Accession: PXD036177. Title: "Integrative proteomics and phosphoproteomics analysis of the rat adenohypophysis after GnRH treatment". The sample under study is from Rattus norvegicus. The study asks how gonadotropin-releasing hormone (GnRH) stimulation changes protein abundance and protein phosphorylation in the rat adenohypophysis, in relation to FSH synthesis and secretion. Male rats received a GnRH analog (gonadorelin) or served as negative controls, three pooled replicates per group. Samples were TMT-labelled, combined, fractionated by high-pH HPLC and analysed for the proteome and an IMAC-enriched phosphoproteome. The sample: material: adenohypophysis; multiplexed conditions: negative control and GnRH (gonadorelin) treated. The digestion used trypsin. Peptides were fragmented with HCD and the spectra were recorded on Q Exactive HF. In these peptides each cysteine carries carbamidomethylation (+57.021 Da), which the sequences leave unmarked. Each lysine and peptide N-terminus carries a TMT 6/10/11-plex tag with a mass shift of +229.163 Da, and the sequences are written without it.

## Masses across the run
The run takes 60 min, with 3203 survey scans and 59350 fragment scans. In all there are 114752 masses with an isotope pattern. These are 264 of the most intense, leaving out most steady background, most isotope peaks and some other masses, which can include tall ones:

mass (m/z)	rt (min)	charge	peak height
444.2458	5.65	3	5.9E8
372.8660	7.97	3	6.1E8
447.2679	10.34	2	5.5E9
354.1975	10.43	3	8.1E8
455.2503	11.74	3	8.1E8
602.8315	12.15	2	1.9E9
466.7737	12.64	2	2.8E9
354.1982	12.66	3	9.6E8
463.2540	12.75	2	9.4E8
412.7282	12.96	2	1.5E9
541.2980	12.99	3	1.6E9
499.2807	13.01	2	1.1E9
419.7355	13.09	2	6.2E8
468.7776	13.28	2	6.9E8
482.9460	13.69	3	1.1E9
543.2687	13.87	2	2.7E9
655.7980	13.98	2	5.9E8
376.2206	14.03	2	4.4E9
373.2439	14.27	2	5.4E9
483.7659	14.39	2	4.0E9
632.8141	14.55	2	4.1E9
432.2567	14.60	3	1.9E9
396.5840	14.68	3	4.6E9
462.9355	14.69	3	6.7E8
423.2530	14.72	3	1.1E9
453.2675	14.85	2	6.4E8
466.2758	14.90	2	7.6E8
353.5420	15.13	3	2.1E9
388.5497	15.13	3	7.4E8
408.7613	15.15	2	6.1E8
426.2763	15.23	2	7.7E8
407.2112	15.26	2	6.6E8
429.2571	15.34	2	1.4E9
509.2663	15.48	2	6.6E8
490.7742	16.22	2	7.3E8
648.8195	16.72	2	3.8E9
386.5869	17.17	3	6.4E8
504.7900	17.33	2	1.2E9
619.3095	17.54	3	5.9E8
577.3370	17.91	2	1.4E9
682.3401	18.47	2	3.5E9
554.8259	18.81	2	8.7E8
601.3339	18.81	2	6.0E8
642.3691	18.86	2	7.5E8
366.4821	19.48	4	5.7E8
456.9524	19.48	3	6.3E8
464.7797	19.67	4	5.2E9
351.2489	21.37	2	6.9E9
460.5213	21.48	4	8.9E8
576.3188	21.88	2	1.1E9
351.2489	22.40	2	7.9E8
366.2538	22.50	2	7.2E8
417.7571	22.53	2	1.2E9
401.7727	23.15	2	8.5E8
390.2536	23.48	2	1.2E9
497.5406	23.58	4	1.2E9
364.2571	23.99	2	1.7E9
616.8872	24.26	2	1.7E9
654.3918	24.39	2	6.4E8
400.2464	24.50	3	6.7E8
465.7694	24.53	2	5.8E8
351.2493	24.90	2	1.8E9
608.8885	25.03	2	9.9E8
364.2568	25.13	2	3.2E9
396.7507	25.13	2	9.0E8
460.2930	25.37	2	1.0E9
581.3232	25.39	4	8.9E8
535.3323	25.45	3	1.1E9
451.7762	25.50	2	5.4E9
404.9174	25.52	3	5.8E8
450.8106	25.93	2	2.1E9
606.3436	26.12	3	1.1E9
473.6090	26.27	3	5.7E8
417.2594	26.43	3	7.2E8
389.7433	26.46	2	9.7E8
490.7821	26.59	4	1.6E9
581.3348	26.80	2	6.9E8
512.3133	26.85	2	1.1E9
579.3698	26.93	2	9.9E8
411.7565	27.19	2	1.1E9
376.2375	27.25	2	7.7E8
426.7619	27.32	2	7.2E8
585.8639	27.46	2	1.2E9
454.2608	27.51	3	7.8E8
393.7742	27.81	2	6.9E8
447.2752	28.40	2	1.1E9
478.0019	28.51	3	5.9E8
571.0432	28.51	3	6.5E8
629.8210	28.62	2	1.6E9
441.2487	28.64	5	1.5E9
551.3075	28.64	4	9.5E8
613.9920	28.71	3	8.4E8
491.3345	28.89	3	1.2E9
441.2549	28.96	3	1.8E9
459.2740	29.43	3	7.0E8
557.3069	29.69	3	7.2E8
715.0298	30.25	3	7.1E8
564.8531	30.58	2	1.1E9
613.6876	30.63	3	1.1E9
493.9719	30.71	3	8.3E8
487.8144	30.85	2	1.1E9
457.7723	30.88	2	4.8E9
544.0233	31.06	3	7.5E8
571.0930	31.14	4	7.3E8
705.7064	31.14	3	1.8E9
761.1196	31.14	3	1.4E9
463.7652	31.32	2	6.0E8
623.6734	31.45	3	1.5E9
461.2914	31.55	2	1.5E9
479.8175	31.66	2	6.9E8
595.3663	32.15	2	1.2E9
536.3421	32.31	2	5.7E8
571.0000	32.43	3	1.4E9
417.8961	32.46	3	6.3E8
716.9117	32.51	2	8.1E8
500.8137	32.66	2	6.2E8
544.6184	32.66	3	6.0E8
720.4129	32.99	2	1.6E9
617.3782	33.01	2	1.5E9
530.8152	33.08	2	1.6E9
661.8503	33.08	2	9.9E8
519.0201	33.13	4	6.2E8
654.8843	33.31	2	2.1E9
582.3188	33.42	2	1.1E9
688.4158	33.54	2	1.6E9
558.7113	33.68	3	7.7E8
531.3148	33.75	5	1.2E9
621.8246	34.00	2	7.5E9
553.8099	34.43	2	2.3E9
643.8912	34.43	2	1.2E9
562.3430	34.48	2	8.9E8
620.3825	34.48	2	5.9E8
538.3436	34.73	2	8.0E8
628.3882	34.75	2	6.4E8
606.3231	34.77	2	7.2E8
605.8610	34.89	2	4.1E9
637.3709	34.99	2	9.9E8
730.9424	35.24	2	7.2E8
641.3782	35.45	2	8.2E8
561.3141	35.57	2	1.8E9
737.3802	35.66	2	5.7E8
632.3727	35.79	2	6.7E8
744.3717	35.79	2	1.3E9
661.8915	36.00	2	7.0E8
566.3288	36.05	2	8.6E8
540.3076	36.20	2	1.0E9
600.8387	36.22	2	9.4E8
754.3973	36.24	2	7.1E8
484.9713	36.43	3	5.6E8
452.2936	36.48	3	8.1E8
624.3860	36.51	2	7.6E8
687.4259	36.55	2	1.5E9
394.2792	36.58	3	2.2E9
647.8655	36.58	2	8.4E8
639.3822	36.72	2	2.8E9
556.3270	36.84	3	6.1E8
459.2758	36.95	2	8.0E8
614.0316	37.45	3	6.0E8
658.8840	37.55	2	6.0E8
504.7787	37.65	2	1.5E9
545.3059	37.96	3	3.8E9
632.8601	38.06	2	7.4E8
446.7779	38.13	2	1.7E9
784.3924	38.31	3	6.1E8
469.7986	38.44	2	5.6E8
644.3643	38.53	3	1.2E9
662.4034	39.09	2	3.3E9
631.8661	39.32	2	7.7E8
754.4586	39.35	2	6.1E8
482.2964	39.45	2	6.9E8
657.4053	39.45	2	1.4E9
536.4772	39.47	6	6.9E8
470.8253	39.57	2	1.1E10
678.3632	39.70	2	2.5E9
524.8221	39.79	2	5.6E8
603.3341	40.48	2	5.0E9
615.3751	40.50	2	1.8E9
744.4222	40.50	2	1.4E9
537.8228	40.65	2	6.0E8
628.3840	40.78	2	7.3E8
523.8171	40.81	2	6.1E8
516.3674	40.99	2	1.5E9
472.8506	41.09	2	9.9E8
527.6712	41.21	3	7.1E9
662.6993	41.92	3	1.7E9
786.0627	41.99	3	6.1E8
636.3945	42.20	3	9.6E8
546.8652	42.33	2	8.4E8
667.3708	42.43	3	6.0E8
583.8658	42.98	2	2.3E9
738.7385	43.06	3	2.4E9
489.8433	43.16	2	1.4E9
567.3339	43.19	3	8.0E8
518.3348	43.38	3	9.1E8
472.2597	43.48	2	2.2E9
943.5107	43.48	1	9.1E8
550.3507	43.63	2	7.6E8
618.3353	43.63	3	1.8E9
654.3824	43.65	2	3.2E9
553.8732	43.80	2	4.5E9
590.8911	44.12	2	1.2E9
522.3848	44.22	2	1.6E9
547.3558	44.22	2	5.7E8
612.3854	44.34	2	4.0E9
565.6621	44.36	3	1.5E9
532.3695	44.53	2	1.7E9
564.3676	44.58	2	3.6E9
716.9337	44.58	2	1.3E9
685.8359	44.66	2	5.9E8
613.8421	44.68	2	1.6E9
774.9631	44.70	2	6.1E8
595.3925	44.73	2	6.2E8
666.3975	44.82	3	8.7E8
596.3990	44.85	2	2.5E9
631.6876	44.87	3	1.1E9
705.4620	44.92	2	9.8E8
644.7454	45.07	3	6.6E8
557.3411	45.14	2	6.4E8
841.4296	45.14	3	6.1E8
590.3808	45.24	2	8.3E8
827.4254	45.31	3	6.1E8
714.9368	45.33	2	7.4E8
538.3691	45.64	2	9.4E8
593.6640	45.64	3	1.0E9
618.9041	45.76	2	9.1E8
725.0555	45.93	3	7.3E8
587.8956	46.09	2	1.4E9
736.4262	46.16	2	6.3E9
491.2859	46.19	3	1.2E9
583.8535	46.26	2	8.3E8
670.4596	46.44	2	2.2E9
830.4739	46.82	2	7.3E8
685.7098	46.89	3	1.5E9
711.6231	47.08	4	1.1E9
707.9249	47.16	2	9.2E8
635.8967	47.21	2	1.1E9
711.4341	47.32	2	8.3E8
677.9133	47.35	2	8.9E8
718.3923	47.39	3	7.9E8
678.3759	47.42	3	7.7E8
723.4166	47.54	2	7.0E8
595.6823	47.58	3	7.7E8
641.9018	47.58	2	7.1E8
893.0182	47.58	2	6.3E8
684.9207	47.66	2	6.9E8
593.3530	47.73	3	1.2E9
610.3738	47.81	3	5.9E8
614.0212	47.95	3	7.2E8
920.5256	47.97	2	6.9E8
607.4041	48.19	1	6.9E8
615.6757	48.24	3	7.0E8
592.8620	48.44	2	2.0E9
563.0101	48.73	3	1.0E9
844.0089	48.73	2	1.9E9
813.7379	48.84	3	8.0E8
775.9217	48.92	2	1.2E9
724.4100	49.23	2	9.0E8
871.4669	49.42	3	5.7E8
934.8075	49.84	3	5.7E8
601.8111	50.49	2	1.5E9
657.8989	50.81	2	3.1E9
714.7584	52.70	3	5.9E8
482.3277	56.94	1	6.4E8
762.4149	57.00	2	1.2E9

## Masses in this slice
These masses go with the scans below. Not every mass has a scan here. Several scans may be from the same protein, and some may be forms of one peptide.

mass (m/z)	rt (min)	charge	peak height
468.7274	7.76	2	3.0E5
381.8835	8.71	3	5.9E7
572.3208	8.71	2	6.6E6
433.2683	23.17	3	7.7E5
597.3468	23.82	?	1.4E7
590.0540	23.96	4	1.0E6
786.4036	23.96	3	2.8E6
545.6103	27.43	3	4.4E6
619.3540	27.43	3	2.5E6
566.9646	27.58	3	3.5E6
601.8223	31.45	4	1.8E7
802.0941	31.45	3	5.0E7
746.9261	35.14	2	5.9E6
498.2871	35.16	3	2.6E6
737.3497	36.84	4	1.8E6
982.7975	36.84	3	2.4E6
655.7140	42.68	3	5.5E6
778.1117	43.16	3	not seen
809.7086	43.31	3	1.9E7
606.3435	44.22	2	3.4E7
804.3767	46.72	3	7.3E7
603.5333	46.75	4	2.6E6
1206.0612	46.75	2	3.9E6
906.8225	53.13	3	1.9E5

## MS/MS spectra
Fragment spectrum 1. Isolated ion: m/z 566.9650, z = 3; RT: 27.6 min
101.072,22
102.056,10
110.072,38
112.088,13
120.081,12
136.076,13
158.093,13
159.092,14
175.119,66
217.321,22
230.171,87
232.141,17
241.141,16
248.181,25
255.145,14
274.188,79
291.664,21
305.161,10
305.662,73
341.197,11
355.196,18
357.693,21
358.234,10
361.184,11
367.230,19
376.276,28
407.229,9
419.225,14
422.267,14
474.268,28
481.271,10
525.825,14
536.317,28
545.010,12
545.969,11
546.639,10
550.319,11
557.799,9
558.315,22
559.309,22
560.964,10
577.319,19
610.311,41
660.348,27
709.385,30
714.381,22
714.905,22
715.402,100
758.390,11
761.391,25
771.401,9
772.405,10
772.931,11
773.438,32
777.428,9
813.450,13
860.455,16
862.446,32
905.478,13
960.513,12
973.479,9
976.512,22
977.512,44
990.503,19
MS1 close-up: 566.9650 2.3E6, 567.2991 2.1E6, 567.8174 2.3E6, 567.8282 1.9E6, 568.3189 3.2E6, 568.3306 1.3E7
What each peak is:
175.119 y1
232.141 y2
361.184 y3
474.268 y4
660.348 y5
761.391 y6
862.446 y7
990.503 y8
367.230 b1
481.271 b2
241.141 b2++
610.311 b3
305.662 b3++
709.385 b4
355.196 b4++
419.225 b5++
158.093 y1-NH3
973.479 y8-NH3
560.964 precursor-H2O+++
101.072 imm Q
102.056 imm E
110.072 imm H
112.088 imm R-NH3
159.092 imm W
230.171 cleaved tag
Candidates:
- HNEVQTTWLEGR (99%)

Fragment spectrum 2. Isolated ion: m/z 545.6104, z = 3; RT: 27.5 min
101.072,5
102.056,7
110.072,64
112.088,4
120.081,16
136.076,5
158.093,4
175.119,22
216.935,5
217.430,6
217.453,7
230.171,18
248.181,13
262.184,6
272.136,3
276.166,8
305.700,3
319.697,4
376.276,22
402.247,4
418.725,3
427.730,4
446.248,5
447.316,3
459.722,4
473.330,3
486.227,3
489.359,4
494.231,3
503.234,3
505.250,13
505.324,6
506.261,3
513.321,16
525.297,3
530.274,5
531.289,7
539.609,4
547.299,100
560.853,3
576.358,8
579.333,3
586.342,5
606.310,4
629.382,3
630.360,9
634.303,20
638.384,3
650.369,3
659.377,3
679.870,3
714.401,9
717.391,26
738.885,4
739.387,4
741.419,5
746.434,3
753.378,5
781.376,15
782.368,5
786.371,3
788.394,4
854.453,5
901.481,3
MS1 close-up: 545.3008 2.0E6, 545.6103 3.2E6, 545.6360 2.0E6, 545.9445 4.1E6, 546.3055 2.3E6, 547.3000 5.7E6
What each peak is:
175.119 y1
402.247 y3
531.289 y4
630.360 y5
717.391 y6
854.453 y7
427.730 y7++
634.303 b3
781.376 b4
459.722 b5++
503.234 b6++
158.093 y1-NH3
272.136 y2-NH3
418.725 y7-H2O++
494.231 b6-H2O++
606.310 a3
753.378 a4
539.609 precursor-H2O+++
102.056 imm E
110.072 imm H
112.088 imm R-NH3
120.081 imm F
230.171 cleaved tag
Candidates:
- GW(diox)EFHSVELNR (85%)
- something unlisted (15%)

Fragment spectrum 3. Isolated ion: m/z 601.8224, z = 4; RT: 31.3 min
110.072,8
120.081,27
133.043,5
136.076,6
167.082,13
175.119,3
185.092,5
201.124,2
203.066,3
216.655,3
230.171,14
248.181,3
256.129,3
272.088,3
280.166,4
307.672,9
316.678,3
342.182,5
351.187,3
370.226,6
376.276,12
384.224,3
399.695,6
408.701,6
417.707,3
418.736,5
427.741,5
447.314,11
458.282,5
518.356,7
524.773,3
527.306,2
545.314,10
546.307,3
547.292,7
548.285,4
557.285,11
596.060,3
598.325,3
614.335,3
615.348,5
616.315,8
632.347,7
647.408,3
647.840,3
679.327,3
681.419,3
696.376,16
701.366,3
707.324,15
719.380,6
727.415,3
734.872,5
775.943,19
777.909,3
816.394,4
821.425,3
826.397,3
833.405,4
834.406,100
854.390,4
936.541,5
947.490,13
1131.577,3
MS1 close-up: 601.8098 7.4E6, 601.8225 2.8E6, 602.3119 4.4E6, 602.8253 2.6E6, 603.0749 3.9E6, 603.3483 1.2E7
What each peak is:
376.276 y1
447.314 y2
518.356 y3
681.419 y4
936.541 y7
647.408 y8++
727.415 y9++
775.943 y10++
547.292 b3
707.324 b4
854.390 b5
734.872 b8++
679.327 a4
826.397 a5
256.129 internal-PGT
615.348 internal-PCK
120.081 imm F
133.043 imm C(cam)
136.076 imm Y
230.171 cleaved tag
Candidates:
- TSECFPCKPGTYAAK (99%)

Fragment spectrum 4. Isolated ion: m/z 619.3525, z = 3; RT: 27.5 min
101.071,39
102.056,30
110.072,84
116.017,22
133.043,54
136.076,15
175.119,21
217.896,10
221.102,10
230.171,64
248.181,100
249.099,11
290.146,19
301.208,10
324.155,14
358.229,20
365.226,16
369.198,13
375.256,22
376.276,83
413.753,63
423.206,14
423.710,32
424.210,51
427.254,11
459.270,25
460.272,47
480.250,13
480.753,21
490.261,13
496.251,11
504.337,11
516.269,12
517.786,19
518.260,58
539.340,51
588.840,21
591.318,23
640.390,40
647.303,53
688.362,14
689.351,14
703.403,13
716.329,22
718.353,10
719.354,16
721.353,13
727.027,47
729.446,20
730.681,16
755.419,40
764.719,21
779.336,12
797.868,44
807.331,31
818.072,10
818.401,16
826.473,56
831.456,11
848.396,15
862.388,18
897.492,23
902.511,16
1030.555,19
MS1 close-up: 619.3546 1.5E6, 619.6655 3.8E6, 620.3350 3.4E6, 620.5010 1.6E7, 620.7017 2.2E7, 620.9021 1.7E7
What each peak is:
376.276 y1
504.337 y2
729.446 y4
365.226 y4++
413.753 y5++
459.270 b2
703.403 b4
831.456 b5
1030.555 b7
101.071 imm Q
230.171 cleaved tag
Candidates:
- TQPFQAQPPQQK (95%)

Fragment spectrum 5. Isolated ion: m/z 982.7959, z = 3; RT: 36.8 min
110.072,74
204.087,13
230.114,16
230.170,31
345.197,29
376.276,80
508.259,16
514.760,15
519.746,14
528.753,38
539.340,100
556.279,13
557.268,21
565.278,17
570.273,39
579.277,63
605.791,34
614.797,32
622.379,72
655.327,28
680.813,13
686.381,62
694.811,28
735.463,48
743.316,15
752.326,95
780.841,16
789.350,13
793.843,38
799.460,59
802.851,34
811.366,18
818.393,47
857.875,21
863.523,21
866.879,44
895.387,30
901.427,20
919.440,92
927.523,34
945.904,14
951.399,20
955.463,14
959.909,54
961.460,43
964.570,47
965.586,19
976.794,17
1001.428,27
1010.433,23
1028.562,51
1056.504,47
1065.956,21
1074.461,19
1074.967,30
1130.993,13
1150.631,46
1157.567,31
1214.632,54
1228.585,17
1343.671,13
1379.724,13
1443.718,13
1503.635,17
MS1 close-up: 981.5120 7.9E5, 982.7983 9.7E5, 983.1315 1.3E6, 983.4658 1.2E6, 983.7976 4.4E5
What each peak is:
376.276 y1
539.340 y2
686.381 y3
799.460 y4
927.523 y5
1028.562 y6
1214.632 y8
345.197 b1
508.259 b2
655.327 b3
818.393 b4
919.440 b5
1056.504 b6
528.753 b6++
579.277 b7++
1228.585 b8
614.797 b8++
694.811 b9++
1503.635 b10
752.326 b10++
802.851 b11++
866.879 b12++
895.387 b13++
959.909 b14++
1010.433 b15++
1074.461 b16++
1130.993 b17++
622.379 y3-CH4SO
735.463 y4-CH4SO
863.523 y5-CH4SO
964.570 y6-CH4SO
1150.631 y8-CH4SO
901.427 b5-H2O
519.746 b6-H2O++
570.273 b7-H2O++
605.791 b8-H2O++
743.316 b10-H2O++
793.843 b11-H2O++
857.875 b12-H2O++
951.399 b14-NH3++
1001.428 b15-H2O++
1065.956 b16-NH3++
961.460 precursor-CH4SO+++
976.794 precursor-H2O+++
230.114 internal-TQ
110.072 imm H
230.170 cleaved tag
1074.967 b16++ 13C
Candidates:
- DYFYTHTACDTQGETQLM(ox)YK (99%)

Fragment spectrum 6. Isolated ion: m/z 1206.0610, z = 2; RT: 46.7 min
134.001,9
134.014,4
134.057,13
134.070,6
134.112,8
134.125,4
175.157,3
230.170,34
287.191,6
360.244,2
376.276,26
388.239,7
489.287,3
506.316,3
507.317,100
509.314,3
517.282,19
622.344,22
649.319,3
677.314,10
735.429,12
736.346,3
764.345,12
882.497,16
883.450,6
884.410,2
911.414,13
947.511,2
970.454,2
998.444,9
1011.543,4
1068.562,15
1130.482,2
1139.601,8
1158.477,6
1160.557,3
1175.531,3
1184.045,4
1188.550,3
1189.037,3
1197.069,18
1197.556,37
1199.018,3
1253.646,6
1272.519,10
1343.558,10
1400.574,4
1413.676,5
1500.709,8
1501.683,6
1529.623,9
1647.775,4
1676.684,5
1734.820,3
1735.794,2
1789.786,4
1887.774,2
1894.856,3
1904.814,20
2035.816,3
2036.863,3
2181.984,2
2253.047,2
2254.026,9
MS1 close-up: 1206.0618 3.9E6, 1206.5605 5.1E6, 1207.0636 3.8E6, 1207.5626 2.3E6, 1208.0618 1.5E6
What each peak is:
376.276 y1
507.317 y2
622.344 y3
735.429 y4
882.497 y5
1011.543 y6
1068.562 y7
1139.601 y8
1253.646 y9
1413.676 y10
1500.709 y11
1647.775 y12
1734.820 y13
1894.856 y14
287.191 b1
388.239 b2
517.282 b3
677.314 b4
764.345 b5
911.414 b6
998.444 b7
1158.477 b8
1272.519 b9
1343.558 b10
1400.574 b11
1529.623 b12
1676.684 b13
1789.786 b14
1904.814 b15
1887.774 b15-NH3
360.244 a2
489.287 a3
649.319 a4
736.346 a5
970.454 a7
1130.482 a8
1197.069 precursor-H2O++
1197.556 precursor-NH3++
230.170 cleaved tag
Candidates:
- GTECSFSCNAGEFLDMK (99%)

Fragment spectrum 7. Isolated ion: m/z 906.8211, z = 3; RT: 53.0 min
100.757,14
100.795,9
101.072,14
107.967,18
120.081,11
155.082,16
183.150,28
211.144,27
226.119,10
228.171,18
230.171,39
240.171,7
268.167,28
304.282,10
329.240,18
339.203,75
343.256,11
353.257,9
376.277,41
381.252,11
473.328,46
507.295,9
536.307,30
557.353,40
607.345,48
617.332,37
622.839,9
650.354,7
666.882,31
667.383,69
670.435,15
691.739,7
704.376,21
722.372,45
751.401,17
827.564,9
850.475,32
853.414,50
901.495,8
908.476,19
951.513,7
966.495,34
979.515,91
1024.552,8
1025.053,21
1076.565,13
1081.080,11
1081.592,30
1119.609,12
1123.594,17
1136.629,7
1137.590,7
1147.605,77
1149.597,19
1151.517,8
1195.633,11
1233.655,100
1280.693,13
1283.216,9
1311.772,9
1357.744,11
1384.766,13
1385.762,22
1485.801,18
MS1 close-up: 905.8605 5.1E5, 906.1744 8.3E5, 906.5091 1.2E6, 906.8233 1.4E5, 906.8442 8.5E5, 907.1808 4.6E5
What each peak is:
376.277 y1
536.307 y2
607.345 y3
722.372 y4
853.414 y5
966.495 y6
1233.655 y9
617.332 y9++
343.256 b1
650.354 b3
751.401 b4
850.475 b5
979.515 b6
1076.565 b7
1147.605 b8
1357.744 b10
1485.801 b11
951.513 a6
1119.609 a8
155.082 internal-PG
183.150 internal-PL-CO
211.144 internal-PL
226.119 internal-QP
268.167 internal-PGL
339.203 internal-PLQ
381.252 internal-PGLL
507.295 internal-PAPLQ
101.072 imm Q
120.081 imm F
230.171 cleaved tag
Candidates:
- LFCTVEPAPLQPGLLMDACK (99%)

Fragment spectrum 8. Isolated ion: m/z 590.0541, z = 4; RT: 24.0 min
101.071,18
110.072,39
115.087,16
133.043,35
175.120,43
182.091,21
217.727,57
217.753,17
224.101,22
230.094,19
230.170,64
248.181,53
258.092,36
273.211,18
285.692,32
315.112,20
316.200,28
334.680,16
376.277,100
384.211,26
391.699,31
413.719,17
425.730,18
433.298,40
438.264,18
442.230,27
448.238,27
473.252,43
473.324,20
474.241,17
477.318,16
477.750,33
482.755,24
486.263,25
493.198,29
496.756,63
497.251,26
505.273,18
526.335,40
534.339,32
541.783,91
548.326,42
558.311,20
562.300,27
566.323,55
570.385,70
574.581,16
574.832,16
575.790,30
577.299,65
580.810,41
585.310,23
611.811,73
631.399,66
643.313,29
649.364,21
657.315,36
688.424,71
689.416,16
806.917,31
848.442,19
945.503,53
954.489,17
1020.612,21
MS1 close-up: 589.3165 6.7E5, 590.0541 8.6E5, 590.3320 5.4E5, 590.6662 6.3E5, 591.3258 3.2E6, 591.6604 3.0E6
What each peak is:
376.277 y1
477.318 y2
534.339 y3
631.399 y4
316.200 y4++
688.424 y5
848.442 y6
945.503 y7
473.252 y7++
438.264 b2
566.323 b3
413.719 b5++
442.230 b6++
954.489 b7
477.750 b7++
541.783 b8++
577.299 b9++
657.315 b10++
273.211 a1
315.112 internal-PCG
101.071 imm Q
110.072 imm H
133.043 imm C(cam)
230.170 cleaved tag
Candidates:
- AHQPYGAQACVPCGPGTK (99%)

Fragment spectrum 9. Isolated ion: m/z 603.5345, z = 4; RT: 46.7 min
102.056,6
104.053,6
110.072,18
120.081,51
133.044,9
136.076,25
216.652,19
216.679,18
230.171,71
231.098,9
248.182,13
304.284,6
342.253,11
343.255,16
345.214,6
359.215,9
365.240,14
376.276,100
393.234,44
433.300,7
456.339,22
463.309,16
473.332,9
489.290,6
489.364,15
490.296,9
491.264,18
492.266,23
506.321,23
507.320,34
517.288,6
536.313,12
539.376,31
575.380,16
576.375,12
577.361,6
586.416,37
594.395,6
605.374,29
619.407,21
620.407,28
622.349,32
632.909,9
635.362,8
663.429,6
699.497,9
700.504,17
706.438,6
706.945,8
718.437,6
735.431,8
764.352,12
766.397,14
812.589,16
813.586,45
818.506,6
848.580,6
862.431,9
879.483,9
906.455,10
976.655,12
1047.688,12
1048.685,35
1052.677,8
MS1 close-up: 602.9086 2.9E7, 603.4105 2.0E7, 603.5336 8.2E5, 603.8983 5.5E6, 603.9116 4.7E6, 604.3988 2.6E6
Same neutral mass as scan 6, at another charge and at about the same time. The peaks in common include scan 6's b3, b5, y1, y2, y3 and y4.
What each peak is:
376.276 y1
507.320 y2
622.349 y3
735.431 y4
517.288 b3
764.352 b5
490.296 y2-NH3
359.215 y4-H2O++
489.290 a3
102.056 imm E
104.053 imm M
120.081 imm F
133.044 imm C(cam)
230.171 cleaved tag
Candidates:
- GTECSFSCNAGEFLDMK (90%)

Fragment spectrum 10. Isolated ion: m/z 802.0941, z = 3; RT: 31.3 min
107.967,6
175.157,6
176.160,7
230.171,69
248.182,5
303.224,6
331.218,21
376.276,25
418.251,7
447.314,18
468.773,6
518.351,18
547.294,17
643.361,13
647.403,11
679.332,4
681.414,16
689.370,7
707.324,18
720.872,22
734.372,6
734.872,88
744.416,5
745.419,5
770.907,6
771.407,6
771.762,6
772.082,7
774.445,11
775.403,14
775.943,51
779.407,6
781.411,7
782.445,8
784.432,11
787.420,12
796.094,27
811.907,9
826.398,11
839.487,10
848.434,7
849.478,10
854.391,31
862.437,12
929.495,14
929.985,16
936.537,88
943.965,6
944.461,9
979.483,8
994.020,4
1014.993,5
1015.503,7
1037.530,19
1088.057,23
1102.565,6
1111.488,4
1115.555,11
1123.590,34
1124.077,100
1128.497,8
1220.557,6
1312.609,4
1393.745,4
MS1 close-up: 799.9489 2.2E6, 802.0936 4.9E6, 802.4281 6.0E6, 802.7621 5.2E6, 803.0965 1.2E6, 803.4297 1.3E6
Same neutral mass as scan 3, at another charge and at about the same time. The peaks in common include scan 3's b8++, y1, y2, y3, y4, y7, y8++ and y10++.
What each peak is:
376.276 y1
447.314 y2
518.351 y3
681.414 y4
839.487 y6
936.537 y7
468.773 y7++
647.403 y8++
775.943 y10++
849.478 y11++
929.495 y12++
994.020 y13++
1037.530 y14++
331.218 b1
418.251 b2
547.294 b3
707.324 b4
854.391 b5
1111.488 b7
734.872 b8++
811.907 b10++
862.437 b11++
943.965 b12++
979.483 b13++
1014.993 b14++
303.224 a1
679.332 a4
826.398 a5
796.094 precursor-H2O+++
230.171 cleaved tag
944.461 b12++ 13C
1015.503 b14++ 13C
Candidates:
- TSECFPCKPGTYAAK (99%)

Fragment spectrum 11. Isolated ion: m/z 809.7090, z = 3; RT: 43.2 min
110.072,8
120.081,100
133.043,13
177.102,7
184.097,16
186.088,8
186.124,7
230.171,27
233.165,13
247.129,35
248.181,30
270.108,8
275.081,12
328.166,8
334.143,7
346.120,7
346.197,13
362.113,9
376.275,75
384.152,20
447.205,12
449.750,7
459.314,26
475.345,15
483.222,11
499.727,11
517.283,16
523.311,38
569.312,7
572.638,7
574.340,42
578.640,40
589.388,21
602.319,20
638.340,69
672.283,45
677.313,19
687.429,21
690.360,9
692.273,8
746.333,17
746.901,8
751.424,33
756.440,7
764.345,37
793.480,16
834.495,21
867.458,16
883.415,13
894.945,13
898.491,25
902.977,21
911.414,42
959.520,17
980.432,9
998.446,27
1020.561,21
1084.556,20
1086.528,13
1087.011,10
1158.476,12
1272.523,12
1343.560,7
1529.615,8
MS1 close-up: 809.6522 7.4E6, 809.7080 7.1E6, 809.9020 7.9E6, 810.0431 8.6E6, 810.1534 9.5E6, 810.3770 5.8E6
Compared with scan 9, this peptide measures about 16.00 Da heavier. Recurring here: that scan's b3, b5 and y1. Shifted by that mass: scan 9's y2 to 523.311, y3 to 638.340, y4 to 751.424.
What each peak is:
376.275 y1
523.311 y2
638.340 y3
751.424 y4
898.491 y5
449.750 y5++
1084.556 y7
517.283 b3
677.313 b4
764.345 b5
911.414 b6
998.446 b7
1158.476 b8
1272.523 b9
1343.560 b10
1529.615 b12
459.314 y2-CH4SO
574.340 y3-CH4SO
687.429 y4-CH4SO
834.495 y5-CH4SO
1020.561 y7-CH4SO
746.333 b5-H2O
980.432 b7-H2O
883.415 a6
186.088 internal-NA
275.081 internal-CN
334.143 internal-GEF
346.120 internal-CNA
362.113 internal-SCN
120.081 imm F
133.043 imm C(cam)
230.171 cleaved tag
Candidates:
- GTECSFSCNAGEFLDM(ox)K (99%)

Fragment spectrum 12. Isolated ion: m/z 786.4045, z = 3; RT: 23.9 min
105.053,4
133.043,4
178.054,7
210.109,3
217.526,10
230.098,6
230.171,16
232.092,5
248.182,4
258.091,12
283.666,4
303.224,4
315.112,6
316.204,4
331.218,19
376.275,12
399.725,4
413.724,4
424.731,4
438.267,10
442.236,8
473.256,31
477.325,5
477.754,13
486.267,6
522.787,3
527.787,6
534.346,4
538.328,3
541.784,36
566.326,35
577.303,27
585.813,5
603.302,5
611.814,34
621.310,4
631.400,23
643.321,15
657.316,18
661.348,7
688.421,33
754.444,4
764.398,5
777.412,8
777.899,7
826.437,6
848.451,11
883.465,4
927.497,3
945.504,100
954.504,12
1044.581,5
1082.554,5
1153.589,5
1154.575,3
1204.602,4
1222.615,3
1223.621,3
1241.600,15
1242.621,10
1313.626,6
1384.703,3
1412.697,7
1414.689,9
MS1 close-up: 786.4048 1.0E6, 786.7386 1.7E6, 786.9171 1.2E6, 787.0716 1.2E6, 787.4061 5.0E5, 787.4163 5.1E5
The same neutral mass as scan 8, in a different charge state and at about the same time. Shared peaks include scan 8's y2, y3, y4, y4++, y5, y6, y7 and y7++.
What each peak is:
376.275 y1
477.325 y2
534.346 y3
631.400 y4
316.204 y4++
688.421 y5
848.451 y6
424.731 y6++
945.504 y7
473.256 y7++
1044.581 y8
522.787 y8++
1204.602 y9
438.267 b2
566.326 b3
283.666 b3++
826.437 b5
413.724 b5++
883.465 b6
442.236 b6++
954.504 b7
477.754 b7++
1082.554 b8
541.784 b8++
1153.589 b9
577.303 b9++
1313.626 b10
657.316 b10++
1412.697 b11
927.497 y7-H2O
538.328 a3
1384.703 a11
230.098 internal-PC-CO
258.091 internal-PC
315.112 internal-PCG
133.043 imm C(cam)
230.171 cleaved tag
Candidates:
- AHQPYGAQACVPCGPGTK (99%)

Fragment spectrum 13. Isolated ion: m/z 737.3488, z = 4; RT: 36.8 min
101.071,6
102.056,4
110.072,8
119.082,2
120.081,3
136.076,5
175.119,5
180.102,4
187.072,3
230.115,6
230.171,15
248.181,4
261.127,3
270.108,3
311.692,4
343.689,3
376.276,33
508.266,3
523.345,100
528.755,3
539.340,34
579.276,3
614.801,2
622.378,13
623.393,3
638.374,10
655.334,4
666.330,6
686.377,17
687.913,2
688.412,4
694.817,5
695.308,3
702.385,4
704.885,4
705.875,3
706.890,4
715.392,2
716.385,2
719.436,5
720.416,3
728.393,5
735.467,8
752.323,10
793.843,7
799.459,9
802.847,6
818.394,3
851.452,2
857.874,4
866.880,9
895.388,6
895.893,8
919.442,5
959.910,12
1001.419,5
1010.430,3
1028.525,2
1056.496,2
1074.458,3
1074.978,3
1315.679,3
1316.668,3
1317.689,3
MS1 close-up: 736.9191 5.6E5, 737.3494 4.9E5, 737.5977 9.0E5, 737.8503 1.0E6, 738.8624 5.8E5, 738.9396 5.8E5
The same neutral mass as scan 5, at another charge and at about the same time. Shared peaks include scan 5's b13++, b14++, b15++, b16++, y1, y2, y3 and y4.
What each peak is:
376.276 y1
539.340 y2
686.377 y3
343.689 y3++
799.459 y4
508.266 b2
655.334 b3
818.394 b4
919.442 b5
1056.496 b6
528.755 b6++
579.276 b7++
614.801 b8++
694.817 b9++
752.323 b10++
802.847 b11++
866.880 b12++
895.388 b13++
959.910 b14++
1010.430 b15++
1074.458 b16++
622.378 y3-CH4SO
311.692 y3-CH4SO++
793.843 b11-H2O++
857.874 b12-H2O++
1001.419 b15-H2O++
187.072 internal-GE
230.115 internal-TQ
261.127 internal-LM(ox)
101.071 imm Q
102.056 imm E
110.072 imm H
120.081 imm F
136.076 imm Y
230.171 cleaved tag
895.893 b13++ 13C
Candidates:
- DYFYTHTACDTQGETQLM(ox)YK (99%)

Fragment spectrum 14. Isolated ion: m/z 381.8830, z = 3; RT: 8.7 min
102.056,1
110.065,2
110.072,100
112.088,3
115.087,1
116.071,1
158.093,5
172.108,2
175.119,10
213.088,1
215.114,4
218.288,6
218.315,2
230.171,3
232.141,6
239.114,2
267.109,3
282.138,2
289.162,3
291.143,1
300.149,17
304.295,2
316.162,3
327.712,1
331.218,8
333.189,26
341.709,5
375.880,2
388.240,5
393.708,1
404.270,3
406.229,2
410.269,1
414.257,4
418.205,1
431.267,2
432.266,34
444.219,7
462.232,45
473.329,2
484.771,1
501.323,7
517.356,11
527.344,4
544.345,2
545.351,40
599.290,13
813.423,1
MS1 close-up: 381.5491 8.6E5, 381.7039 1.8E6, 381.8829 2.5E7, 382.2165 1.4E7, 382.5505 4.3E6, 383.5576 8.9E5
What each peak is:
175.119 y1
232.141 y2
333.189 y3
462.232 y4
599.290 y5
300.149 y5++
813.423 y7
331.218 b1
432.266 b2
545.351 b3
341.709 b4++
406.229 b5++
158.093 y1-NH3
215.114 y2-NH3
316.162 y3-NH3
444.219 y4-H2O
291.143 y5-H2O++
414.257 b2-H2O
527.344 b3-H2O
404.270 a2
517.356 a3
375.880 precursor-H2O+++
239.114 internal-HE-CO
267.109 internal-HE
102.056 imm E
110.072 imm H
112.088 imm R-NH3
230.171 cleaved tag
Candidates:
- TTLHETGR (99%)

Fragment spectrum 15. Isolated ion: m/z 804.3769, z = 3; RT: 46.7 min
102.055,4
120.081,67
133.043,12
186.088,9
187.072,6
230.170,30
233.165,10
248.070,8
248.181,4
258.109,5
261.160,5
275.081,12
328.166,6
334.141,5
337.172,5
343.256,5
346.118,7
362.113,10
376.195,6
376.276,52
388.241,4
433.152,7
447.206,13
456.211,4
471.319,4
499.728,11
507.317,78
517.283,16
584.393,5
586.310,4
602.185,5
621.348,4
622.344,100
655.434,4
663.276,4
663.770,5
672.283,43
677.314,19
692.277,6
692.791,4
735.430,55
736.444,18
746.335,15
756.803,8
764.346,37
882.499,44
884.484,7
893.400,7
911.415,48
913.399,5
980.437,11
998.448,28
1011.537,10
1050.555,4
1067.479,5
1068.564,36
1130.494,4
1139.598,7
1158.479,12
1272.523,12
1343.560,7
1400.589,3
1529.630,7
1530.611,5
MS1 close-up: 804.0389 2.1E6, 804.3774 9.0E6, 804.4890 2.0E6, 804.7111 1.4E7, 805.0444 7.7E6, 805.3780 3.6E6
Same neutral mass as scan 9, in a different charge state and at about the same time. The peaks in common include that scan's b3, b5, y1, y2, y3 and y4.
What each peak is:
376.276 y1
507.317 y2
622.344 y3
735.430 y4
882.499 y5
1011.537 y6
1068.564 y7
1139.598 y8
388.241 b2
517.283 b3
677.314 b4
764.346 b5
911.415 b6
998.448 b7
1158.479 b8
1272.523 b9
1343.560 b10
1400.589 b11
1529.630 b12
1050.555 y7-H2O
746.335 b5-H2O
893.400 b6-H2O
980.437 b7-H2O
186.088 internal-NA
187.072 internal-GE
233.165 internal-FL-CO
248.070 internal-CS
258.109 internal-AGE
261.160 internal-FL
275.081 internal-CN
334.141 internal-GEF
346.118 internal-CNA
362.113 internal-SCN
433.152 internal-SCNA
102.055 imm E
120.081 imm F
133.043 imm C(cam)
230.170 cleaved tag
Candidates:
- GTECSFSCNAGEFLDMK (99%)

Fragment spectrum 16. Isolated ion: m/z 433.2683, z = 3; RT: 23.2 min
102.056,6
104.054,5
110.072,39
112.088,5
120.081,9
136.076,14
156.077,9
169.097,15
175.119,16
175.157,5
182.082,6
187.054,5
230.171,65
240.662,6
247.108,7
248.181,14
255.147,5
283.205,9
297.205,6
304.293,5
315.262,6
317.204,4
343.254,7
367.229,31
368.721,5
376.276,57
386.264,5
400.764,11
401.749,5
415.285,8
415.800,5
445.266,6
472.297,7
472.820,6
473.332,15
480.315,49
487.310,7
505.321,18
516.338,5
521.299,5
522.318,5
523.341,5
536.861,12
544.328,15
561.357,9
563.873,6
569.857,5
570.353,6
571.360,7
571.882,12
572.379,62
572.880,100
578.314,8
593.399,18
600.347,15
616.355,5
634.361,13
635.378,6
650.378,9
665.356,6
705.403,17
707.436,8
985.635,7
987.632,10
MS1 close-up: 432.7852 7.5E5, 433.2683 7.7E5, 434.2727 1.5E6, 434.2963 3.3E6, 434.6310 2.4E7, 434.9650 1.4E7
What each peak is:
376.276 y1
505.321 y2
634.361 y3
705.403 y4
367.229 b1
480.315 b2
240.662 b2++
593.399 b3
297.205 b3++
487.310 y2-H2O
616.355 y3-H2O
102.056 imm E
110.072 imm H
230.171 cleaved tag
Candidates:
- HLLAEEK (99%)

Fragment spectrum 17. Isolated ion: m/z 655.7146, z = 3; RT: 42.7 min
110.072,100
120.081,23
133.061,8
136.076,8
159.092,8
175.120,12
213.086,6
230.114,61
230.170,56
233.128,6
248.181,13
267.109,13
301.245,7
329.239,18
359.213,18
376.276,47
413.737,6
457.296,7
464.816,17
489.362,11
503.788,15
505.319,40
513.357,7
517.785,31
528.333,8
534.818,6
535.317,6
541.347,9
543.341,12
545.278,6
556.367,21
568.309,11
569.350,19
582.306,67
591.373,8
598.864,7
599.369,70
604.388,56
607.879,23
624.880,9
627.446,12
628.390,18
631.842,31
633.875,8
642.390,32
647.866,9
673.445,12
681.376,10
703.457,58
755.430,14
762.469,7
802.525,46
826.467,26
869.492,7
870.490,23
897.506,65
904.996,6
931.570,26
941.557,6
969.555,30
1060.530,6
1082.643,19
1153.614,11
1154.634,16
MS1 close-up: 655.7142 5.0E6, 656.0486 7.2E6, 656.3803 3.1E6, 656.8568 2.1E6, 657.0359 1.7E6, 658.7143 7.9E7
What each peak is:
376.276 y1
505.319 y2
604.388 y3
703.457 y4
802.525 y5
931.570 y6
534.818 y7++
359.213 b1
569.350 b3
755.430 b4
826.467 b5
897.506 b6
517.785 b7++
582.306 b8++
631.842 b9++
681.376 b10++
267.109 internal-HE
110.072 imm H
159.092 imm W
230.170 cleaved tag
535.317 y7++ 13C
Candidates:
- EPLWAAHEVVVEK (99%)

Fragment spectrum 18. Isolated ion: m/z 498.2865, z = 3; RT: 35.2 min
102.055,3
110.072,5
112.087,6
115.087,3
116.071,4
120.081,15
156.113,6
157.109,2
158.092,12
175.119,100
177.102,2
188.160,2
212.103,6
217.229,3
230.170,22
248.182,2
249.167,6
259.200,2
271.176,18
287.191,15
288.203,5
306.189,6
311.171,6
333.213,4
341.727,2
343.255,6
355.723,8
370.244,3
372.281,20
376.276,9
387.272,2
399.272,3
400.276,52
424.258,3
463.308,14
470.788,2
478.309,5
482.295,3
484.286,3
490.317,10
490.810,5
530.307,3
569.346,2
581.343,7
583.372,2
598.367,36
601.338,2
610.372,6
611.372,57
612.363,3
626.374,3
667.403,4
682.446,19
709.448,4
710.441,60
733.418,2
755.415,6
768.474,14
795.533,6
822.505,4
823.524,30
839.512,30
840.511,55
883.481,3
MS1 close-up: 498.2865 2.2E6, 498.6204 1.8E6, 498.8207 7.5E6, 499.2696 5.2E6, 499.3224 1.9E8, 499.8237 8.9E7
What each peak is:
376.276 y1
463.308 y2
610.372 y3
667.403 y4
343.255 b1
569.346 b3
626.374 b4
755.415 b5
883.481 b7
102.055 imm E
120.081 imm F
230.170 cleaved tag
Candidates:
- IPEGEAGFSK (90%)

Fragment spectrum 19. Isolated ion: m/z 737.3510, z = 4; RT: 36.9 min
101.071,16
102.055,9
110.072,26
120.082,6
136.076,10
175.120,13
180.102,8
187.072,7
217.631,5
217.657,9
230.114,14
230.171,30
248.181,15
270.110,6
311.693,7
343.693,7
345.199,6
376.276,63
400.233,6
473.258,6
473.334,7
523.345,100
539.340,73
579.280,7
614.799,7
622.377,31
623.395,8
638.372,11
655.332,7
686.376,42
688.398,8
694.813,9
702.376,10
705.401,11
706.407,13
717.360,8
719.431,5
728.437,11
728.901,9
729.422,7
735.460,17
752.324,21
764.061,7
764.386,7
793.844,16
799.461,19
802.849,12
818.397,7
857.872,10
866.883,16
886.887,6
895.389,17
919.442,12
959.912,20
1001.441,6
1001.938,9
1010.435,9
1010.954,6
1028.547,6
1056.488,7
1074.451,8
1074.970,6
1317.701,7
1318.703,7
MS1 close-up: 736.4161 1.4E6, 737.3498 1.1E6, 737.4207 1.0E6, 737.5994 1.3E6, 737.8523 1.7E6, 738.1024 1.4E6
The same precursor as scan 13 and at about the same time. The peaks in common include that scan's b13++, b14++, b15++, y1, y2, y3, y3++ and y4.
What each peak is:
376.276 y1
539.340 y2
686.376 y3
343.693 y3++
799.461 y4
400.233 y4++
345.199 b1
655.332 b3
818.397 b4
919.442 b5
579.280 b7++
614.799 b8++
694.813 b9++
752.324 b10++
802.849 b11++
866.883 b12++
895.389 b13++
959.912 b14++
1010.435 b15++
622.377 y3-CH4SO
311.693 y3-CH4SO++
735.460 y4-CH4SO
793.844 b11-H2O++
857.872 b12-H2O++
886.887 b13-NH3++
1001.441 b15-H2O++
187.072 internal-GE
230.114 internal-TQ
101.071 imm Q
102.055 imm E
110.072 imm H
120.082 imm F
136.076 imm Y
230.171 cleaved tag
1001.938 b15-H2O++ 13C
Candidates:
- DYFYTHTACDTQGETQLM(ox)YK (99%)

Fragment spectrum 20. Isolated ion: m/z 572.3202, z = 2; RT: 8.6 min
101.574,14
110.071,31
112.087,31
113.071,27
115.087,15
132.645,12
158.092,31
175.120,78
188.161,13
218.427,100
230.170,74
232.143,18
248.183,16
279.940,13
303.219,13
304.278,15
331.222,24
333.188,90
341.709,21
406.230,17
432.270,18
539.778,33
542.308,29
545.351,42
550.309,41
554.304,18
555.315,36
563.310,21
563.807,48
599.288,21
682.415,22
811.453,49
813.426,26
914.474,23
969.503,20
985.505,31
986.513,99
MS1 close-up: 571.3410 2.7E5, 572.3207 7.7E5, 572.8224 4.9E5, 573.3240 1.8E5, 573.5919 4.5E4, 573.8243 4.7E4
Same neutral mass as scan 14, at another charge and at about the same time. The peaks in common include scan 14's b3, b4++, b5++, y1, y2, y3, y5 and y7.
What each peak is:
175.120 y1
232.143 y2
333.188 y3
599.288 y5
813.426 y7
331.222 b1
432.270 b2
545.351 b3
682.415 b4
341.709 b4++
811.453 b5
406.230 b5++
969.503 b7
158.092 y1-NH3
303.219 a1
563.310 precursor-H2O++
563.807 precursor-NH3++
110.071 imm H
112.087 imm R-NH3
230.170 cleaved tag
Candidates:
- TTLHETGR (99%)

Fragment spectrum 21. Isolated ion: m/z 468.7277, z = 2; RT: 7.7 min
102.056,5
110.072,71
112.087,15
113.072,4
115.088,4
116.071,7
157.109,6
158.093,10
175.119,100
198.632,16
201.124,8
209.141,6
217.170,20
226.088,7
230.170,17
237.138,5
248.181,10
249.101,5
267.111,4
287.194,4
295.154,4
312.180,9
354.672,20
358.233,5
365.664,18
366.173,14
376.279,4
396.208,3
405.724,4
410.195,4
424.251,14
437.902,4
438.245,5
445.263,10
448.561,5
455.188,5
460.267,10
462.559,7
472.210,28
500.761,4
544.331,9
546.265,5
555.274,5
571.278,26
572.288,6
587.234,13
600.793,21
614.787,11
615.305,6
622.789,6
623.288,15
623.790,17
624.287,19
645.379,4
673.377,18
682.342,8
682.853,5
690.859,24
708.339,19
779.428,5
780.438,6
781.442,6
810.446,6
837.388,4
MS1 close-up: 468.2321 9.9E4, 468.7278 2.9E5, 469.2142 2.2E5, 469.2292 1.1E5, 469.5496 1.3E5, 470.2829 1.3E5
What each peak is: no assignments
Candidates: unassigned

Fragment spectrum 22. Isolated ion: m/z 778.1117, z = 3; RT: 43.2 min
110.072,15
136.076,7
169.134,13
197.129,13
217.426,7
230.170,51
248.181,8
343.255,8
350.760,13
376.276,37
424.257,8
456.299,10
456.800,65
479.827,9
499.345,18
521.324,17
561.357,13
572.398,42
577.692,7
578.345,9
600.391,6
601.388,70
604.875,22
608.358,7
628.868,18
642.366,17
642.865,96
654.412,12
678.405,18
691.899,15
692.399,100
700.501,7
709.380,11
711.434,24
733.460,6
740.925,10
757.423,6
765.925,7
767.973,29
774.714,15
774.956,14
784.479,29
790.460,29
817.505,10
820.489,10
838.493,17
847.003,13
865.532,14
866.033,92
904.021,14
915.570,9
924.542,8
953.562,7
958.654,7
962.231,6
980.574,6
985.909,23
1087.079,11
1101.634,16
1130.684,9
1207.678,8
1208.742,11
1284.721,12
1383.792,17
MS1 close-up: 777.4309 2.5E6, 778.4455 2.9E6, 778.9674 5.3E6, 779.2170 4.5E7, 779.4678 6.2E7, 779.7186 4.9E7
What each peak is:
376.276 y1
572.398 y3
784.479 y5
499.345 b3
733.460 b5
820.489 b6
709.380 b12-H2O++
765.925 b13-H2O++
110.072 imm H
230.170 cleaved tag
Candidates:
- VAVPHSPGLCTSLPDPVK (90%)

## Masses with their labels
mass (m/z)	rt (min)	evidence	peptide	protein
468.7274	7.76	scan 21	unassigned	-
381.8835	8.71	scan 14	TTLHETGR	Elapor1
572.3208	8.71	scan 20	TTLHETGR	Elapor1
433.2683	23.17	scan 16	HLLAEEK	Trim35
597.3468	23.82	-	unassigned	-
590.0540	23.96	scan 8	AHQPYGAQACVPCGPGTK	Elapor1
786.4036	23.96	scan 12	AHQPYGAQACVPCGPGTK	Elapor1
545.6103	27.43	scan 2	GW(diox)EFHSVELNR	Elapor1
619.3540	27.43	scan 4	TQPFQAQPPQQK	Baz2a
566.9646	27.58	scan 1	HNEVQTTWLEGR	Trim35
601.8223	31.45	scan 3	TSECFPCKPGTYAAK	Elapor1
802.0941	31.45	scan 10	TSECFPCKPGTYAAK	Elapor1
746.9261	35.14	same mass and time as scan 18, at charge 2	IPEGEAGFSK	Elapor1
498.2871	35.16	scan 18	IPEGEAGFSK	Elapor1
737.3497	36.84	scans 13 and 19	DYFYTHTACDTQGETQLM(ox)YK	a variant or close relative of Elapor1
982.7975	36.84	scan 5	DYFYTHTACDTQGETQLM(ox)YK	a variant or close relative of Elapor1
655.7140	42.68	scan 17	EPLWAAHEVVVEK	Baz2a
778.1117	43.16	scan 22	VAVPHSPGLCTSLPDPVK	Elapor1
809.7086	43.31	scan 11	GTECSFSCNAGEFLDM(ox)K	Elapor1
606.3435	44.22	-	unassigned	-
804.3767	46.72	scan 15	GTECSFSCNAGEFLDMK	Elapor1
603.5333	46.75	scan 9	GTECSFSCNAGEFLDMK	Elapor1
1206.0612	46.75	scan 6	GTECSFSCNAGEFLDMK	Elapor1
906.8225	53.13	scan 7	LFCTVEPAPLQPGLLMDACK	Trim35

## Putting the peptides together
- Scans 1, 7 and 16: 3 peptides of E3 ubiquitin-protein ligase TRIM35 (Trim35, Q5RKG6). These scans cover residues 175-186, 217-223 and 263-282 of its 501 residues.
- Scans 2, 3, 5, 6, 8, 9, 10, 11, 12, 13, 14, 15, 18, 19, 20 and 22: 8 peptides of Endosome-lysosome associated apoptosis and autophagy regulator 1 (Elapor1, F1MAB2) or of its close relatives.
- Scans 4 and 17: 2 peptides of Bromodomain adjacent to zinc finger domain, 2A (Baz2a, A0ABK0LBX1). These scans cover residues 967-978 and 1616-1628 of its 1920 residues.